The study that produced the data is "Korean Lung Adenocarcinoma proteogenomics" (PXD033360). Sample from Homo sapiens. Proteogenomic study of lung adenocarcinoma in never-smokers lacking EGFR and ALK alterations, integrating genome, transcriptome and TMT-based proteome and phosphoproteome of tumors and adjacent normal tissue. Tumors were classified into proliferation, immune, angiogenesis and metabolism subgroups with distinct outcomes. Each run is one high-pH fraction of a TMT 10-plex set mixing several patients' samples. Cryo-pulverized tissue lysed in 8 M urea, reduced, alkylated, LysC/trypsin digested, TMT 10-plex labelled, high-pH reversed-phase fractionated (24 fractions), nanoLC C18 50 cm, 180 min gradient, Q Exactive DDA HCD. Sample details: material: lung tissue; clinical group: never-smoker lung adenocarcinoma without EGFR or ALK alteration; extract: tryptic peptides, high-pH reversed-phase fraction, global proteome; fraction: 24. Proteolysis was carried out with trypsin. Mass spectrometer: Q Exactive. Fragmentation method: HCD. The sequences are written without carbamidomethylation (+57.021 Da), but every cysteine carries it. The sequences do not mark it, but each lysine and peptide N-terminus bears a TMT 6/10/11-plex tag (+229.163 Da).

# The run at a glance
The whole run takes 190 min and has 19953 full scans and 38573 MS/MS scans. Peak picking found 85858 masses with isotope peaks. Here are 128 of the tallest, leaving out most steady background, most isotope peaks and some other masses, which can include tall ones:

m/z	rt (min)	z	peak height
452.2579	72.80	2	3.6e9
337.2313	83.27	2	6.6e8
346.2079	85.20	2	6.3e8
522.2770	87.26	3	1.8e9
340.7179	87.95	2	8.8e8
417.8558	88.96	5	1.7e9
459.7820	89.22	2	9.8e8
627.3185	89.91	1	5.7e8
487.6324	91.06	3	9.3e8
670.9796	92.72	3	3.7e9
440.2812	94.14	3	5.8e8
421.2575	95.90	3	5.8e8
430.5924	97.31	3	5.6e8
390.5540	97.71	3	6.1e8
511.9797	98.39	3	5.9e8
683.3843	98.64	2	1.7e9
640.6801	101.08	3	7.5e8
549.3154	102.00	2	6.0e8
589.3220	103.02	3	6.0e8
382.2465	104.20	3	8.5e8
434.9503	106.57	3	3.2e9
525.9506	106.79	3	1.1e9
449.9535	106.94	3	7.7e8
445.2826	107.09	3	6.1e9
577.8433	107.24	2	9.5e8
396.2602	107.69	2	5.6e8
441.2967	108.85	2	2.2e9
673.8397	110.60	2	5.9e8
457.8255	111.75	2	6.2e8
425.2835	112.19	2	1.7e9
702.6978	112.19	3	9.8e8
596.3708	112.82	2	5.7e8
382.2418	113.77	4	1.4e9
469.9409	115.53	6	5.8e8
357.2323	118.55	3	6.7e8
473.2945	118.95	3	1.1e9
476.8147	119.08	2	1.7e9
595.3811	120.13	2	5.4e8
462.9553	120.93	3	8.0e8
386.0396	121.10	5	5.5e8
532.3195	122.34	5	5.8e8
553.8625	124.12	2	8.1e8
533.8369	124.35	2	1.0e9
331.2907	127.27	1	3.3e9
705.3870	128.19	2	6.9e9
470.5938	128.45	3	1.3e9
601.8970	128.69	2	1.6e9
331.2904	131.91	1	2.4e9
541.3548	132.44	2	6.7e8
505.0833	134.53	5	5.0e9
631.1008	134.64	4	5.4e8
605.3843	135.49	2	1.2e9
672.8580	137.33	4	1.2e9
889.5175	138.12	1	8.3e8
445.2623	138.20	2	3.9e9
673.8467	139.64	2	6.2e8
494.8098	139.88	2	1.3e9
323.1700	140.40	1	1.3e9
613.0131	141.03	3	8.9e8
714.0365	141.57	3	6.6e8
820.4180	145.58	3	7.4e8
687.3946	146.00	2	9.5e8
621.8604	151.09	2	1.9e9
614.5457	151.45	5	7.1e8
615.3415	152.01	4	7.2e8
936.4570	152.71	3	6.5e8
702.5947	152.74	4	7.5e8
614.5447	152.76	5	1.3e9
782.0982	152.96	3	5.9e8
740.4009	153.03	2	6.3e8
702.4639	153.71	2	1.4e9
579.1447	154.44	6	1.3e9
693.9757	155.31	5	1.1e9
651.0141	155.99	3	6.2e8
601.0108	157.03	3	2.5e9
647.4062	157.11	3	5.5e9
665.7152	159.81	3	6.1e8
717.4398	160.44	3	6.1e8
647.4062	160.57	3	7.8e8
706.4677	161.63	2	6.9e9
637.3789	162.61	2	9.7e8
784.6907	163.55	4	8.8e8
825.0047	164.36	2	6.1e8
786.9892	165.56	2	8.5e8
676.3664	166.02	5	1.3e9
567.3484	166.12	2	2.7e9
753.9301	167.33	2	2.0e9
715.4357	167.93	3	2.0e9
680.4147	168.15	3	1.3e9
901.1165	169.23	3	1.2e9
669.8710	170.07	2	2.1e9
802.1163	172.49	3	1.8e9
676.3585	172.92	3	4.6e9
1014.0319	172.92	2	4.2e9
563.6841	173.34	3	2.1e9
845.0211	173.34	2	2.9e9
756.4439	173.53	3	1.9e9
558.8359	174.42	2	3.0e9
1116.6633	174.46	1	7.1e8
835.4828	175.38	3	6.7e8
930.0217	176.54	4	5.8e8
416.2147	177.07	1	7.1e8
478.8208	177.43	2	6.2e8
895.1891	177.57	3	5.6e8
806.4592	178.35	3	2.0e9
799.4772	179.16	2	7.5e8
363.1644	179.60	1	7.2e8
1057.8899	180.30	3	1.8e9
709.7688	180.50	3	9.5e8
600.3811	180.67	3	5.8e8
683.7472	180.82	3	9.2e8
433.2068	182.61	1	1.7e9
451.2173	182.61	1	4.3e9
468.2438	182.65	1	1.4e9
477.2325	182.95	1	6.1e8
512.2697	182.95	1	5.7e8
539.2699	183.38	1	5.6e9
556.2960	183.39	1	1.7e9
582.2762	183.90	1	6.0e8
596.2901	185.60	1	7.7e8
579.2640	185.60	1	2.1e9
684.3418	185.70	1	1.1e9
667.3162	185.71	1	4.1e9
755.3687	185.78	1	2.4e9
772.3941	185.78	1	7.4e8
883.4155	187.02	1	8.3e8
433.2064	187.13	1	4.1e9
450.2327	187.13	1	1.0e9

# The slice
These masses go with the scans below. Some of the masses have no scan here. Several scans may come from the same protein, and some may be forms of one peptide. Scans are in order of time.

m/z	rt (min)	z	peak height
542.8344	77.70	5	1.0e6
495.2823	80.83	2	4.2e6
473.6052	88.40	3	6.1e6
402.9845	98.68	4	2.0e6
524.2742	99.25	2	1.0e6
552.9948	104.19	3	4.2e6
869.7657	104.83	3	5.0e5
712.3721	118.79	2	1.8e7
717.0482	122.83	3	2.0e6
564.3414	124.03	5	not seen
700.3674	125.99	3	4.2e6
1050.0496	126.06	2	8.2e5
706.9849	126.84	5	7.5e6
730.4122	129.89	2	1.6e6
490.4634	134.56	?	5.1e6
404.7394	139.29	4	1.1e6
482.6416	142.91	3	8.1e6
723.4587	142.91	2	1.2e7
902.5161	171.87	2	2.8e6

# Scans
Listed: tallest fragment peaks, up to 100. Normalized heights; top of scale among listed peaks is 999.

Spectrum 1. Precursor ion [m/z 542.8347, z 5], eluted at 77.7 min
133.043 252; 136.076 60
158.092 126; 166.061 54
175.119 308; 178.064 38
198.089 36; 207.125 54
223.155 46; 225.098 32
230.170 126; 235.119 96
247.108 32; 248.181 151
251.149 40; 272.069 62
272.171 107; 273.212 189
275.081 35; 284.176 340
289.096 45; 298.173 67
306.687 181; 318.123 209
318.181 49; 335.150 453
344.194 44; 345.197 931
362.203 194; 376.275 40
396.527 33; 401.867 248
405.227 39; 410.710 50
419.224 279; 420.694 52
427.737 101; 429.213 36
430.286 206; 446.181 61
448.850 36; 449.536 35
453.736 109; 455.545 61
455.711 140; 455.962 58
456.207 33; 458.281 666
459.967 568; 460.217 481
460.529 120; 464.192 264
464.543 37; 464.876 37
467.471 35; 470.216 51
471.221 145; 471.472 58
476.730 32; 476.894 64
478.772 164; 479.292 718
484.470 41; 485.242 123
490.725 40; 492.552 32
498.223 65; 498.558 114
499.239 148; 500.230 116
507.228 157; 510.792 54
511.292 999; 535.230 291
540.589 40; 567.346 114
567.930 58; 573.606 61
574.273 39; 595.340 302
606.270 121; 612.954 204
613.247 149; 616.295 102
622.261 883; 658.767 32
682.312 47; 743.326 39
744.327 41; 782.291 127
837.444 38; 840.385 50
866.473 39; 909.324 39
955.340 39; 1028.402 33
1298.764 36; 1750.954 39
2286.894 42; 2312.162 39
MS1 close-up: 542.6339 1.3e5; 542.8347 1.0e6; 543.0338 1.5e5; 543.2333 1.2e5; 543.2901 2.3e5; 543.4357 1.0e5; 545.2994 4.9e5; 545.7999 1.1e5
Proposed peptide: DLHQNCPHCQVM[+15.9949]YCSAECR - 0.90
Annotated peaks:
133.043: imm. C(cam)
136.076: imm. Y
158.092: y1-NH3
175.119: y1
207.125: int(PH-CO)
223.155: int(LH-CO)
230.170: cleaved tag
235.119: int(PH)
251.149: int(LH)
275.081: int(NC)
289.096: int(CQ)
298.173: b3++
318.123: y2-NH3
335.150: y2
345.197: b1
362.203: b4++
410.710: b5-NH3++
419.224: b5++
430.286: a2
446.181: y3-H2O
458.281: b2
464.192: y3
464.543: b9+++
464.876: b9+++ isotope
490.725: b6-NH3++
499.239: b6++
507.228: b10+++
535.230: y4
567.346: a3
595.340: b3
616.295: b8++
622.261: y5
782.291: y6
837.444: b5

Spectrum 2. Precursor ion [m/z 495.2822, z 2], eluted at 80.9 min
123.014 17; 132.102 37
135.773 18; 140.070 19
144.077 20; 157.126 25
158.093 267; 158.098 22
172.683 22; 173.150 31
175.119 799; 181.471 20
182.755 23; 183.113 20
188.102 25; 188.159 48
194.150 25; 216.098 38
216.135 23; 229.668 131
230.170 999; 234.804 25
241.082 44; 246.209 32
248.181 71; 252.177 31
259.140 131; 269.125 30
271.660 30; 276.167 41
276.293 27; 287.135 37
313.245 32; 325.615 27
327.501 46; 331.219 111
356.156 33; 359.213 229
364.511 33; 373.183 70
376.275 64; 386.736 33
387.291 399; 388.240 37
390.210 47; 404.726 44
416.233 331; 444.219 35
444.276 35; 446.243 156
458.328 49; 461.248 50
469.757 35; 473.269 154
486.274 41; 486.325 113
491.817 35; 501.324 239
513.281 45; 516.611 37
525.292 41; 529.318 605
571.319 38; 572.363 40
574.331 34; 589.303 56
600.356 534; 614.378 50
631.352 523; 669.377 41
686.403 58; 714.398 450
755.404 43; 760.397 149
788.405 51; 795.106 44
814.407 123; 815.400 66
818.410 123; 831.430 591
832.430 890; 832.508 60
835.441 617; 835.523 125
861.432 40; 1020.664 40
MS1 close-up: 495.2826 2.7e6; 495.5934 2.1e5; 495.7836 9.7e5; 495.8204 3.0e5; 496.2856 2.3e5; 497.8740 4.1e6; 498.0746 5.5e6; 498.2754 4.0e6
Proposed peptide: EGLANTR - 0.99
Annotated peaks:
158.093: y1-NH3
175.119: y1
188.102: int(NT-CO)
216.098: int(NT)
230.170: cleaved tag
259.140: y2-NH3
269.125: int(ANT-H2O)
276.167: y2
287.135: int(ANT)
331.219: a1
359.213: b1
373.183: y3-NH3
388.240: a2
390.210: y3
416.233: b2
444.219: y4-NH3
461.248: y4
486.274: parent-H2O++
501.324: a3
529.318: b3
572.363: a4
574.331: y5
600.356: b4
631.352: y6
686.403: a5
714.398: b5

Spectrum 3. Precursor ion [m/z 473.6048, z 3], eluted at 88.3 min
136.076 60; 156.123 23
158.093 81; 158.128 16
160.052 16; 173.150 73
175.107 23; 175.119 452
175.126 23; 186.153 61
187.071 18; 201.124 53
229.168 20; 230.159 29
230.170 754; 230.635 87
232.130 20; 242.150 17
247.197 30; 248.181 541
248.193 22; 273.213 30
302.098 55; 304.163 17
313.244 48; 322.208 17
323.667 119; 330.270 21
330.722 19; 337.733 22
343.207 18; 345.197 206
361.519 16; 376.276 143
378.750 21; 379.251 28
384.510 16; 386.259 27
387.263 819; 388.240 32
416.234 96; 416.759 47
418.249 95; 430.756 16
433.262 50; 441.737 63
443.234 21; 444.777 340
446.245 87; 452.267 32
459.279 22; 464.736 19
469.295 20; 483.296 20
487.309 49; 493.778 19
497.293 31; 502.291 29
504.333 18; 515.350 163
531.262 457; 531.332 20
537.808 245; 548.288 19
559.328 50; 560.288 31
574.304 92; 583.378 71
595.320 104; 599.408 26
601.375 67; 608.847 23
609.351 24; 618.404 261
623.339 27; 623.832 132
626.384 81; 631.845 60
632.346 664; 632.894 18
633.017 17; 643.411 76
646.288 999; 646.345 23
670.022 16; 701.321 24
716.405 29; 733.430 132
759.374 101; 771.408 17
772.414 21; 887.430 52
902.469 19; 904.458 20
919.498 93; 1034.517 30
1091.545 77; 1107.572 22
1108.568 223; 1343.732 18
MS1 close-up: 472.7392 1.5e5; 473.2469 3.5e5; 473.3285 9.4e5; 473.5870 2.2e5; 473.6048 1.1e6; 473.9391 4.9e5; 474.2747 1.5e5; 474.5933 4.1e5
Proposed peptide: DADDLQKR - 0.99
Annotated peaks:
158.093: y1-NH3
175.119: y1
187.071: int(AD)
230.170: cleaved tag
242.150: int(LQ)
302.098: int(ADD)
322.208: y3-NH3++
330.722: y3++
345.197: b1
378.750: y4-NH3++
387.263: y4++
388.240: a2
416.234: b2
444.777: y5++
493.778: y6-NH3++
502.291: y6++
515.350: y2-NH3
531.262: b3
537.808: y7++
599.408: int(LQK)
643.411: y3-NH3
646.288: b4
759.374: b5
887.430: b6

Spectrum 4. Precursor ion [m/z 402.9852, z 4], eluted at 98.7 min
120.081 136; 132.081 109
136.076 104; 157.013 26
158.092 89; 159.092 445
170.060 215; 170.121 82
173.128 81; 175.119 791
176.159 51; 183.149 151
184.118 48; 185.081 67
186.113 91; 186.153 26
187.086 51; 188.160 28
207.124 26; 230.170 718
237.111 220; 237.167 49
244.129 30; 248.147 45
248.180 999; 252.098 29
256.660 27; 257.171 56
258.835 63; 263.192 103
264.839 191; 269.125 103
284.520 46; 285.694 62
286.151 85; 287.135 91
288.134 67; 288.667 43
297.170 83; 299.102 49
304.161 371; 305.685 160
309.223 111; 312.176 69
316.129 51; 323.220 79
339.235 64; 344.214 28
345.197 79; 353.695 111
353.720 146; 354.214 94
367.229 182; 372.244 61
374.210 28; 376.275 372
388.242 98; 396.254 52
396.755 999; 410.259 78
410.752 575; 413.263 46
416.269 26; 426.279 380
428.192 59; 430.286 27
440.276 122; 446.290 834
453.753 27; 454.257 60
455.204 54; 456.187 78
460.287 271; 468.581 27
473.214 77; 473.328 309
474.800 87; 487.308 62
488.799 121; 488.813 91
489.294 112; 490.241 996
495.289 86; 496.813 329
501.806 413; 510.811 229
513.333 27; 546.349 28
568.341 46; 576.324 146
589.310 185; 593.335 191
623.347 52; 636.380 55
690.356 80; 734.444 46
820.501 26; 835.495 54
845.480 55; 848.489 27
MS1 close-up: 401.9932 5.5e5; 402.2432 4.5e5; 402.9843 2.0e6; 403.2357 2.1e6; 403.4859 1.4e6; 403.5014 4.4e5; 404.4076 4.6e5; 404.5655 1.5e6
Proposed peptide: HSRPIVTVWER - 0.99
Annotated peaks:
158.092: y1-NH3
159.092: imm. W
175.119: y1
184.118: b1++
230.170: cleaved tag
237.111: y3-NH3++
286.151: y2-H2O
287.135: y2-NH3
297.170: b3-NH3++
304.161: y2
305.685: b3++
339.235: a1
354.214: b4++
367.229: b1
410.752: b5++
454.257: b2
460.287: b6++
473.214: y3-NH3
490.241: y3
501.806: b7-H2O++
510.811: b7++
589.310: y4
593.335: b3-NH3
690.356: y5
820.501: b5

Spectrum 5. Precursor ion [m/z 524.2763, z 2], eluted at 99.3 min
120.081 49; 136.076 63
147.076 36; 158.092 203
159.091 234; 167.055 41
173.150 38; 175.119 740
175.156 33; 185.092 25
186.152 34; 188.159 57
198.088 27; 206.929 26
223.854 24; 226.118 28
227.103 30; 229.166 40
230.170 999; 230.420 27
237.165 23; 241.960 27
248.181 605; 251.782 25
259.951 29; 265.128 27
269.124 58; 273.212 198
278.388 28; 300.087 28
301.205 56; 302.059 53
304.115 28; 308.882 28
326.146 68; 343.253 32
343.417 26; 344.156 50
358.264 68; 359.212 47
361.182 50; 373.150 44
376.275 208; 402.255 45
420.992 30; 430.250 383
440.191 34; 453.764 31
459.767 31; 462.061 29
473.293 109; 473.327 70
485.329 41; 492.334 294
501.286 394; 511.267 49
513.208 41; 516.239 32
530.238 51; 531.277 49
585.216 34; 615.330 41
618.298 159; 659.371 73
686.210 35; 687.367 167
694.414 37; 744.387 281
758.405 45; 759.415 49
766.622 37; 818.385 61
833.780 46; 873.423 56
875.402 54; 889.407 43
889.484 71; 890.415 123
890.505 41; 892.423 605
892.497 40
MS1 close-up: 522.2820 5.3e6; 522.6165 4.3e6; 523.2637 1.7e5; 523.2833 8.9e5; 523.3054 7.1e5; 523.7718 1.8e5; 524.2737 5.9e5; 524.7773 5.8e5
Proposed peptide: AQ[+0.9840]AWGER - 0.98
Annotated peaks:
158.092: y1-NH3
159.091: imm. W
175.119: y1
230.170: cleaved tag
265.128: y4-H2O++
273.212: a1
301.205: b1
344.156: y3-NH3
361.182: y3
373.150: int(WGE)
402.255: a2
430.250: b2
473.293: a3
501.286: b3
530.238: y4-NH3
618.298: y5
659.371: a4
687.367: b4
744.387: b5
873.423: b6

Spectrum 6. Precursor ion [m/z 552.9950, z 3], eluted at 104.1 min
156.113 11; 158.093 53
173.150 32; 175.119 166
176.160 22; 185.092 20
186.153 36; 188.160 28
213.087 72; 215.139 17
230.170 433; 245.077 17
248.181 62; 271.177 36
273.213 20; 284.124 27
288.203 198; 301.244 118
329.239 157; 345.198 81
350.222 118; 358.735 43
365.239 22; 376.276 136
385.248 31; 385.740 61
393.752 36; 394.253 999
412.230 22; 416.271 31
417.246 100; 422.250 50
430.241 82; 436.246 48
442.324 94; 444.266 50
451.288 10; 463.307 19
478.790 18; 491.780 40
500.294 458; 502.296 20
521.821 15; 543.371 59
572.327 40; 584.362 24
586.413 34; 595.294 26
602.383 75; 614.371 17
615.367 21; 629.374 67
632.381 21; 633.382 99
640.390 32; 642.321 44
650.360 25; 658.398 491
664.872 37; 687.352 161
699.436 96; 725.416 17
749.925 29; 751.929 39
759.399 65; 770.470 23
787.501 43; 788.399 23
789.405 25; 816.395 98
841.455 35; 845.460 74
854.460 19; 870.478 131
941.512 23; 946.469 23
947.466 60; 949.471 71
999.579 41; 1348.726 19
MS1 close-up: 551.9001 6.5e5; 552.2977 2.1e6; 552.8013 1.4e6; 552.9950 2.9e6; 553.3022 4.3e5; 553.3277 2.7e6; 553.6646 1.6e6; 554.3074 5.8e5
Proposed peptide: VLTDPDAPSRK - 0.98
Annotated peaks:
185.092: int(PS)
213.087: int(DP)
215.139: int(LT)
230.170: cleaved tag
284.124: int(PDA)
301.244: a1
329.239: b1
350.222: y4-NH3++
358.735: y4++
376.276: y1
385.248: y5-H2O++
385.740: y5-NH3++
394.253: y5++
412.230: int(APSR)
442.324: b2
491.780: y7-NH3++
500.294: y7++
543.371: b3
602.383: y3-NH3
640.390: b4-H2O
658.398: b4
664.872: y10++
699.436: y4-NH3
770.470: y5-NH3
787.501: y5
870.478: b6
941.512: b7
999.579: y7

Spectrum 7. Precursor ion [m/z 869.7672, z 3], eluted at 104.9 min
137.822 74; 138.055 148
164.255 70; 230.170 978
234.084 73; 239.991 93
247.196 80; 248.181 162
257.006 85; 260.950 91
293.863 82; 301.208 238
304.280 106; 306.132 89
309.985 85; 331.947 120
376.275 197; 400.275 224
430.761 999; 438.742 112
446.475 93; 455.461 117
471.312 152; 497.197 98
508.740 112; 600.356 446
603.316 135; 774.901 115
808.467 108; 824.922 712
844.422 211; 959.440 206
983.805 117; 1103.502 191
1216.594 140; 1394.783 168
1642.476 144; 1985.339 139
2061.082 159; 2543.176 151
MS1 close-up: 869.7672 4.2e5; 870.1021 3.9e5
Proposed peptide: AVAEEDN[+0.9840]GSIGEETDSSPGRK - 0.99
Annotated peaks:
230.170: cleaved tag
301.208: b1
376.275: y1
400.275: b2
430.761: y6++
471.312: b3
600.356: b4
603.316: y9++
824.922: y14++
844.422: b6
959.440: b7
1103.502: b9
1216.594: b10

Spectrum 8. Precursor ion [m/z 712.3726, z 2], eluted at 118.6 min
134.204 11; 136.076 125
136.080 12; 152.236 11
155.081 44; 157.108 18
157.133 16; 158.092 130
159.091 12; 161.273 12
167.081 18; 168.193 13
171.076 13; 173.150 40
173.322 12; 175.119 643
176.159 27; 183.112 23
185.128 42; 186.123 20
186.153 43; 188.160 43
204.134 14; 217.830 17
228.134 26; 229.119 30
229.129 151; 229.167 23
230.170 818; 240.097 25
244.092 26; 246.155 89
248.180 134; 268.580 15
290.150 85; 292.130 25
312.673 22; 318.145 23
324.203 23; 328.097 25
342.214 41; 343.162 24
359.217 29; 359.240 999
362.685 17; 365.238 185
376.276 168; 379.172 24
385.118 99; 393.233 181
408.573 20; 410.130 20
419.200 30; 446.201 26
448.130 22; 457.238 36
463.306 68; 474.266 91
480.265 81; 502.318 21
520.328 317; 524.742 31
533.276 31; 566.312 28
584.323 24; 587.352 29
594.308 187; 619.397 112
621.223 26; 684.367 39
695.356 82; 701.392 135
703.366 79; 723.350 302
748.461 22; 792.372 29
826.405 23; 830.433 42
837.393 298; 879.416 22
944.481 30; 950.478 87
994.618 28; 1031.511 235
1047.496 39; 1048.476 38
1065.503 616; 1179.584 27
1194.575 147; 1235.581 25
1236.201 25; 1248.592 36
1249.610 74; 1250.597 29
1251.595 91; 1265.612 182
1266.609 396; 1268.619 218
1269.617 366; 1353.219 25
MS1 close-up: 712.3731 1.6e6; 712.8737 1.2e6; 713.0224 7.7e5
Proposed peptide: YSNENLDLAR - 0.99
Annotated peaks:
136.076: imm. Y
157.108: y1-H2O
157.133: int(LA-CO)
158.092: y1-NH3
175.119: y1
185.128: int(LA)
228.134: int(NL)
229.119: int(LD)
229.129: y2-NH3
230.170: cleaved tag
244.092: int(NE)
246.155: y2
342.214: y3-NH3
343.162: int(NLD)
359.240: y3
365.238: a1
393.233: b1
457.238: y4-NH3
474.266: y4
480.265: b2
566.312: a3
587.352: y5
594.308: b3
684.367: y6-NH3
695.356: a4
701.392: y6
703.366: parent-H2O++
723.350: b4
830.433: y7
837.393: b5
944.481: y8
950.478: b6
1031.511: y9
1047.496: b7-H2O
1048.476: b7-NH3
1065.503: b7

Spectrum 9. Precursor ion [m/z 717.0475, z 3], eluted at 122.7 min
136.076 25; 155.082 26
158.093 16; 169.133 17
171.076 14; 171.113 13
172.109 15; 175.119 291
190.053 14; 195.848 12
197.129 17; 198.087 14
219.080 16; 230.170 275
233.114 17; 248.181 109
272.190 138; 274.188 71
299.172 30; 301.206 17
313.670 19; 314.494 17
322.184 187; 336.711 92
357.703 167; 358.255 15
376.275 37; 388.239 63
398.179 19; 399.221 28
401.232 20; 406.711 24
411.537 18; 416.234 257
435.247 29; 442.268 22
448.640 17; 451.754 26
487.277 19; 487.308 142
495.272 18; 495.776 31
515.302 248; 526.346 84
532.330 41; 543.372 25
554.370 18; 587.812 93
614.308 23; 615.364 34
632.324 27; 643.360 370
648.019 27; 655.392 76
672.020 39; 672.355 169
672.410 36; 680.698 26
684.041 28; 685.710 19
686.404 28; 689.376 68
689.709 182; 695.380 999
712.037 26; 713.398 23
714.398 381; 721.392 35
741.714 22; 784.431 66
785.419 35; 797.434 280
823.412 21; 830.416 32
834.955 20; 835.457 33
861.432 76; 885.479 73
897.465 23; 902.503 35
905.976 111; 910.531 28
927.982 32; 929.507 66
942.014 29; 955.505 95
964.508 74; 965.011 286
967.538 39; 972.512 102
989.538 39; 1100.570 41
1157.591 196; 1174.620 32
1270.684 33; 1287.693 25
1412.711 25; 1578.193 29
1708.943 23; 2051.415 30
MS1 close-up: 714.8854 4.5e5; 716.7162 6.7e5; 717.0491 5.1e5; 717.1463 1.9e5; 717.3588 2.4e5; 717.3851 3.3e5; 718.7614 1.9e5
Proposed peptide: GEVQAM[+15.9949]LGQSTEELRVR selected as M+1 - 0.99
Annotated peaks:
158.093: y1-NH3
171.113: int(LG)
175.119: y1
219.080: int(AM[+15.9949])
230.170: cleaved tag
272.190: y4++
274.188: y2
299.172: int(VQA)
336.711: y5++
388.239: a2
401.232: y6++
416.234: b2
451.754: y7++
487.308: a3
495.272: y8++
495.776: y8++ isotope
515.302: b3
526.346: y4-NH3
543.372: y4
587.812: y10++
615.364: a4
643.360: b4
655.392: y5-NH3
672.410: y5
686.404: a5
695.380: parent-CH4SO+++
714.398: b5
784.431: y6-NH3
797.434: b6-CH4SO
861.432: b6
885.479: y7-NH3
902.503: y7
967.538: b8-CH4SO
972.512: y8-NH3
989.538: y8
1100.570: y9-NH3
1157.591: y10-NH3
1174.620: y10
1270.684: y11-NH3
1287.693: y11

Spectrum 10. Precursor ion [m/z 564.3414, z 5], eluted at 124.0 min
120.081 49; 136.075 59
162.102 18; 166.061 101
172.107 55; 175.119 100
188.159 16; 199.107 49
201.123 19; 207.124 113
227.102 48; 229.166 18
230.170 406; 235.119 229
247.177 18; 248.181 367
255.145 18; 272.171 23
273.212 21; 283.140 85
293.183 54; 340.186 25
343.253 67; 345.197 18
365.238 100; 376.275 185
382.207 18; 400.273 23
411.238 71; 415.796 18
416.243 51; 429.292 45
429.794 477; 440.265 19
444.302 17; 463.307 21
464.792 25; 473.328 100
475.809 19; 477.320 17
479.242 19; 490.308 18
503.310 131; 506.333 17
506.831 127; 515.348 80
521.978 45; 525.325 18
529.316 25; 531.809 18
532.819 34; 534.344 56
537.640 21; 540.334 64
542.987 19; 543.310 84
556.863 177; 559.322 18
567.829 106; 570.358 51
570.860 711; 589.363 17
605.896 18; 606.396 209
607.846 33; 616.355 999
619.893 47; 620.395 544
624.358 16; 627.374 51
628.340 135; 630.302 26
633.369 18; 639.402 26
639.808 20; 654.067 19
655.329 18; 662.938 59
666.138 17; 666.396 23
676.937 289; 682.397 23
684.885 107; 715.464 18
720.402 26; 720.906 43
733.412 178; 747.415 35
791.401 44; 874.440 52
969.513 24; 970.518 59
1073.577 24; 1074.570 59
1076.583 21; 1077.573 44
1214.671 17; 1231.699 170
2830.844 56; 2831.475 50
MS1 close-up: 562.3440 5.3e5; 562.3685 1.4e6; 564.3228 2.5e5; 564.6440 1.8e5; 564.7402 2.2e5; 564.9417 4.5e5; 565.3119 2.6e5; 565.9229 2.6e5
Proposed peptide: LTGKPGQVLPHPELCTVRK - 0.99
Annotated peaks:
199.107: int(PE-CO)
201.123: int(TV)
207.124: int(PH-CO)
227.102: int(PE)
230.170: cleaved tag
235.119: int(PH)
283.140: int(PGQ)
340.186: int(PEL)
343.253: b1
376.275: y1
382.207: int(PGQV)
411.238: y8+++
429.794: b4++
444.302: b2
473.328: a3
503.310: y6++
506.831: b6++
515.348: y2-NH3
567.829: y7++
570.860: b7++
607.846: y8-NH3++
616.355: y8++
620.395: b8++
676.937: b9++
684.885: y9++
715.464: y4-NH3
733.412: y10++
1214.671: y8-NH3
1231.699: y8

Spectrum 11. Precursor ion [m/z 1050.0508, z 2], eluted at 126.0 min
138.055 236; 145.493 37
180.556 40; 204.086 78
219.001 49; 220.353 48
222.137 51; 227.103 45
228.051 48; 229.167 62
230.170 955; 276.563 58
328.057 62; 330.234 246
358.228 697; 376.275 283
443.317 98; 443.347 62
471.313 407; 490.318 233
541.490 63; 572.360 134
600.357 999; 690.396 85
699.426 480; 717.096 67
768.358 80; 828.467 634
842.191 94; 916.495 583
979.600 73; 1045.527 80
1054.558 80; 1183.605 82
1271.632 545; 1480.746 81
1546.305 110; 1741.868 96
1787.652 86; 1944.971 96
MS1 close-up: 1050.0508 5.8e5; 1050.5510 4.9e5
Proposed peptide: QLEVEPEEPEAENK - 0.99
Annotated peaks:
227.103: int(EP)
230.170: cleaved tag
330.234: a1
358.228: b1
376.275: y1
443.317: a2
471.313: b2
490.318: y2
572.360: a3
600.357: b3
690.396: y4
699.426: b4
828.467: b5
916.495: y6
1045.527: y7
1054.558: b7
1183.605: b8
1271.632: y9
1480.746: b11
1741.868: y13

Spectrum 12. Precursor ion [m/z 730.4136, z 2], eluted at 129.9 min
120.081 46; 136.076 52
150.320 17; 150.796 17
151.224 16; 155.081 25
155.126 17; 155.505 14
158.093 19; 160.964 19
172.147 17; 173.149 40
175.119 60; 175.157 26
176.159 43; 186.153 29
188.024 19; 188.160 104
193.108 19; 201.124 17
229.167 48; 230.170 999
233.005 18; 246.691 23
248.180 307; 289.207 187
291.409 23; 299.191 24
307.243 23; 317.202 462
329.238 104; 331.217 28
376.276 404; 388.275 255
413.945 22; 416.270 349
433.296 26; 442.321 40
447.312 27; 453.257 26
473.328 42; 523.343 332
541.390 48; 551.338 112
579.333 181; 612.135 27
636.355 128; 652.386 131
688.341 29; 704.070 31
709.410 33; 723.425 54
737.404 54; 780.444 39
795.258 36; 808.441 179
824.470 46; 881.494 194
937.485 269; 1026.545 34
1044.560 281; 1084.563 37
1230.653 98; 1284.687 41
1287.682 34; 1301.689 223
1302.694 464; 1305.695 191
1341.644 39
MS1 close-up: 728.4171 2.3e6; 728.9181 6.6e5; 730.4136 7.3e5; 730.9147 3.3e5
Proposed peptide: SVYGTAEFK - 0.99
Annotated peaks:
120.081: imm. F
136.076: imm. Y
230.170: cleaved tag
289.207: a1
317.202: b1
376.276: y1
388.275: a2
416.270: b2
523.343: y2
551.338: a3
579.333: b3
636.355: b4
652.386: y3
709.410: a5
723.425: y4
737.404: b5
780.444: a6
808.441: b6
824.470: y5
881.494: y6
937.485: b7
1026.545: y7-H2O
1044.560: y7
1084.563: b8

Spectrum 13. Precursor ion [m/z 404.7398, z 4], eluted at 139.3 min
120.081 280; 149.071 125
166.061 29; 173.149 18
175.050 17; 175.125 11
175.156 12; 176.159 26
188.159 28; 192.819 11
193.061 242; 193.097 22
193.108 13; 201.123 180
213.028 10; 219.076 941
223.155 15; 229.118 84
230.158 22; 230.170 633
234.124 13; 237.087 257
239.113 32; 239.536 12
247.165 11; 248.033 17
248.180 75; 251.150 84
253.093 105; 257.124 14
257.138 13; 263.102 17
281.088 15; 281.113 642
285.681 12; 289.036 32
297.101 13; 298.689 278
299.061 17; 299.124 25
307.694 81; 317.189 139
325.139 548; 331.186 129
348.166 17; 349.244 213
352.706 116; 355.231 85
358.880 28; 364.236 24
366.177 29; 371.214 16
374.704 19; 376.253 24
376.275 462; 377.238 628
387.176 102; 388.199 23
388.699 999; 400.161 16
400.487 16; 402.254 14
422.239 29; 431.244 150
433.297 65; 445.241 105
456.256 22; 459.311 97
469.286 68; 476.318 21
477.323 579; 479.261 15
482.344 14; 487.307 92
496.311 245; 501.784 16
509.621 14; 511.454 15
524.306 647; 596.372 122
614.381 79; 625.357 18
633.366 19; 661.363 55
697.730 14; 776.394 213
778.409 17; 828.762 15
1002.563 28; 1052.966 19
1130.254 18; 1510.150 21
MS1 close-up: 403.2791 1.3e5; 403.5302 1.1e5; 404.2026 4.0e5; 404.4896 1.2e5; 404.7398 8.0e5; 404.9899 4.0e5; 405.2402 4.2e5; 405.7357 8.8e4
Proposed peptide: FFHDILHTK - 0.99
Annotated peaks:
120.081: imm. F
201.123: int(DI-CO)
223.155: int(LH-CO)
229.118: int(DI)
230.158: y2-H2O++
230.170: cleaved tag
239.113: int(HT)
251.150: int(LH)
253.093: int(HD)
298.689: y3-H2O++
307.694: y3++
331.186: b3++
349.244: a1
355.231: y4-H2O++
364.236: y4++
366.177: int(HDI)
376.275: y1
377.238: b1
388.699: b4++
400.161: int(FHD)
445.241: b5++
459.311: y2-H2O
469.286: y6-H2O++
477.323: y2
479.261: int(HDIL)
496.311: a2
501.784: b6++
524.306: b2
596.372: y3-H2O
614.381: y3
633.366: a3
661.363: b3
776.394: b4
1002.563: b6

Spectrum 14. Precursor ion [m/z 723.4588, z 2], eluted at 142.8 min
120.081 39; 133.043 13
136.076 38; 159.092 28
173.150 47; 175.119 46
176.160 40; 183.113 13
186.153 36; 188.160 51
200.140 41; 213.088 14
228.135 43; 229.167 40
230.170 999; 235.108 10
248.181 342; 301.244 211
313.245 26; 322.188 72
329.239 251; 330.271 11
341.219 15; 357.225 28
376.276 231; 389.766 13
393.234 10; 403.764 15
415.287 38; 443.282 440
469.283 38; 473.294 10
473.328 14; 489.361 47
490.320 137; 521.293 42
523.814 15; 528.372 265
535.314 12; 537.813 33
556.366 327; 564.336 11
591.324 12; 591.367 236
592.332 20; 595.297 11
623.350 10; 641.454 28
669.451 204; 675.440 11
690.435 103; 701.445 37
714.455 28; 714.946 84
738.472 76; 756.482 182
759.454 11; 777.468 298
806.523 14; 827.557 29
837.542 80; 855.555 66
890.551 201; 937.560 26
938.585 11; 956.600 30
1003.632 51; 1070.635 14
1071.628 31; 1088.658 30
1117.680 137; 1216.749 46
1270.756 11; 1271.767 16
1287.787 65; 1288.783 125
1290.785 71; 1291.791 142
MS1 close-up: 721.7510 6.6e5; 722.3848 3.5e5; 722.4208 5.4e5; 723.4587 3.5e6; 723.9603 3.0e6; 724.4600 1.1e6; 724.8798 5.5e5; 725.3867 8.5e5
Proposed peptide: VNIISVTNK - 0.99
Annotated peaks:
200.140: int(NI-CO)
228.135: int(NI)
230.170: cleaved tag
301.244: a1
329.239: b1
341.219: int(NII)
376.276: y1
415.287: a2
443.282: b2
473.294: y2-NH3
490.320: y2
528.372: a3
556.366: b3
591.367: y3
641.454: a4
669.451: b4
690.435: y4
714.455: parent-H2O++
714.946: parent-NH3++
738.472: b5-H2O
756.482: b5
759.454: y5-H2O
777.468: y5
827.557: a6
837.542: b6-H2O
855.555: b6
890.551: y6
938.585: b7-H2O
956.600: b7
1003.632: y7
1070.635: b8
1117.680: y8

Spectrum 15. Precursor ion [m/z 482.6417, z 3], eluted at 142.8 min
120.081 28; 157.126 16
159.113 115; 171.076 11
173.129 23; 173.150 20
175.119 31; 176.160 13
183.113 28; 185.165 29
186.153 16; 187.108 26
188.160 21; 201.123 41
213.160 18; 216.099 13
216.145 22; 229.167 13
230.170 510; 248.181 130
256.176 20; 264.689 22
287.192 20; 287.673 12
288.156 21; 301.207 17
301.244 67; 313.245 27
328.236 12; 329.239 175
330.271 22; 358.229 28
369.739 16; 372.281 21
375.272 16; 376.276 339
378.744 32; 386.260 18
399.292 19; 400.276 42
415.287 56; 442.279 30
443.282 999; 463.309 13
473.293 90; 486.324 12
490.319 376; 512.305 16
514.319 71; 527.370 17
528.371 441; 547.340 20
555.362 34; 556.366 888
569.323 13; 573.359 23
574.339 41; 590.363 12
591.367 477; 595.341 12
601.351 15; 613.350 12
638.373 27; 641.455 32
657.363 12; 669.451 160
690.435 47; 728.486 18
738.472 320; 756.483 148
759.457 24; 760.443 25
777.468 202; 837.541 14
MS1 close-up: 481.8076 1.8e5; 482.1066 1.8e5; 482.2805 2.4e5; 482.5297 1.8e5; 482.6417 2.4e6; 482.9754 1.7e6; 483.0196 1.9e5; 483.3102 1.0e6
Same neutral mass as scan 14, in a different charge state and at about the same time. Recurring here: that scan's b3, b4, b5, y1, y2, y3, y4 and y5.
Proposed peptide: VNIISVTNK - 0.99
Annotated peaks:
159.113: int(SV-CO)
173.129: int(IS-CO)
183.113: int(IS-H2O)
187.108: int(SV)
201.123: int(IS)
216.099: int(TN)
230.170: cleaved tag
287.673: y3-NH3++
288.156: int(SVT)
301.244: a1
329.239: b1
376.276: y1
415.287: a2
443.282: b2
473.293: y2-NH3
490.319: y2
528.371: a3
556.366: b3
573.359: y3-H2O
574.339: y3-NH3
591.367: y3
641.455: a4
669.451: b4
690.435: y4
728.486: a5
738.472: b5-H2O
756.483: b5
759.457: y5-H2O
760.443: y5-NH3
777.468: y5
837.541: b6-H2O

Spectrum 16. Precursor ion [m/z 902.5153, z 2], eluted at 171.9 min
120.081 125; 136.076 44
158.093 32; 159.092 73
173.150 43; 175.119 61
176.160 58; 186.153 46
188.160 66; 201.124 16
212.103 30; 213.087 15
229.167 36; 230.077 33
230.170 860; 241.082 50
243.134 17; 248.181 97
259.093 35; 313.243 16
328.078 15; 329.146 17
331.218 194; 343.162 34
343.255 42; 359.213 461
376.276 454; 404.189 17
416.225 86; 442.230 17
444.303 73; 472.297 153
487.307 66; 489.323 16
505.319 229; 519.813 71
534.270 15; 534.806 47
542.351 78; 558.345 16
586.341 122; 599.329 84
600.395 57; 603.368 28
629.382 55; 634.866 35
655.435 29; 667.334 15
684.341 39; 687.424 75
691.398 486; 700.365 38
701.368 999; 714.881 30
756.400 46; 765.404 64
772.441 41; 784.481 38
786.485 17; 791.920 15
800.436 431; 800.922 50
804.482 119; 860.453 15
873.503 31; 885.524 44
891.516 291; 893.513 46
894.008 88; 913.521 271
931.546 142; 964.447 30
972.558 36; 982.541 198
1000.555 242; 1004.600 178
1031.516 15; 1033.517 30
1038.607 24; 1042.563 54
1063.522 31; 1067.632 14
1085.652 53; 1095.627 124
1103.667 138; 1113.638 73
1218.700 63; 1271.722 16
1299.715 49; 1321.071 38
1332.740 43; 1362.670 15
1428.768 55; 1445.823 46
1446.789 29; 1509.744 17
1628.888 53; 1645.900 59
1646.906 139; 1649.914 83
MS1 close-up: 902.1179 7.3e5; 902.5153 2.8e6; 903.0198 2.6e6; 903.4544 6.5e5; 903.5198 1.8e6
Proposed peptide: ELNDVISIWEK - 0.99
Annotated peaks:
159.092: imm. W
201.124: int(IS)
230.077: int(ND)
230.170: cleaved tag
329.146: int(NDV)
331.218: a1
343.162: int(LND)
359.213: b1
376.276: y1
442.230: int(LNDV)
444.303: a2
472.297: b2
487.307: y2-H2O
505.319: y2
558.345: a3
586.341: b3
684.341: b4-NH3
691.398: y3
701.368: b4
772.441: a5
800.436: b5
804.482: y4
873.503: y5-H2O
885.524: a6
891.516: y5
893.513: parent-H2O++
894.008: parent-NH3++
913.521: b6
972.558: a7
982.541: b7-H2O
1000.555: b7
1004.600: y6
1085.652: y7-H2O
1095.627: b8-H2O
1103.667: y7
1113.638: b8
1218.700: y8
1271.722: a9
1299.715: b9
1332.740: y9
1428.768: b10
1445.823: y10

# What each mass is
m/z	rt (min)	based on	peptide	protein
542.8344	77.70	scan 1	DLHQNCPHCQVM[+15.9949]YCSAECR	SMYD5
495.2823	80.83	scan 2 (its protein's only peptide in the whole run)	EGLANTR	HKDC1 (rests on one peptide)
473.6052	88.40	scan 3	DADDLQKR	APOE
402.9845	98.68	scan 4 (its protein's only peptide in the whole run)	HSRPIVTVWER	RPRD1A (rests on one peptide)
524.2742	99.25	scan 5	AQ[+0.9840]AWGER	APOE
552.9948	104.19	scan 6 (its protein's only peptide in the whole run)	VLTDPDAPSRK	PEBP1 (rests on one peptide)
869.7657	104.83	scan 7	AVAEEDN[+0.9840]GSIGEETDSSPGRK	STIM1
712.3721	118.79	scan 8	YSNENLDLAR	LONP1
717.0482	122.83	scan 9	GEVQAM[+15.9949]LGQSTEELRVR selected as M+1	APOE
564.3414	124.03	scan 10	LTGKPGQVLPHPELCTVRK	SMYD5
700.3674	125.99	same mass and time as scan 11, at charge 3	QLEVEPEEPEAENK	LONP1
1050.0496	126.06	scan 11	QLEVEPEEPEAENK	LONP1
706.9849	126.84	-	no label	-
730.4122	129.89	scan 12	SVYGTAEFK	MISP3
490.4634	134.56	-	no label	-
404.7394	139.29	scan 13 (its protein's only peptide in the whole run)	FFHDILHTK	PIEZO1 (rests on one peptide)
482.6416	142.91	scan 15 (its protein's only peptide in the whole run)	VNIISVTNK	EIF2A (rests on one peptide)
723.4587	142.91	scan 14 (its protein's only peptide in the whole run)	VNIISVTNK	EIF2A (rests on one peptide)
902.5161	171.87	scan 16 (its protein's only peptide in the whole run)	ELNDVISIWEK	GOLGA4 (rests on one peptide)

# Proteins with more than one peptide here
- Scans 1 and 10: 2 peptides of Protein-lysine N-trimethyltransferase SMYD5 (SMYD5, Q6GMV2). These scans cover residues 87-124 of its 418 residues.
- Scans 3, 5 and 9: 3 peptides of Apolipoprotein E (APOE, P02649). These scans cover residues 138-154, 169-176 and 225-231 of its 317 residues.
- Scans 8 and 11: 2 peptides of Lon protease homolog, mitochondrial (LONP1, P36776). These scans cover residues 219-232 and 473-482 of its 959 residues.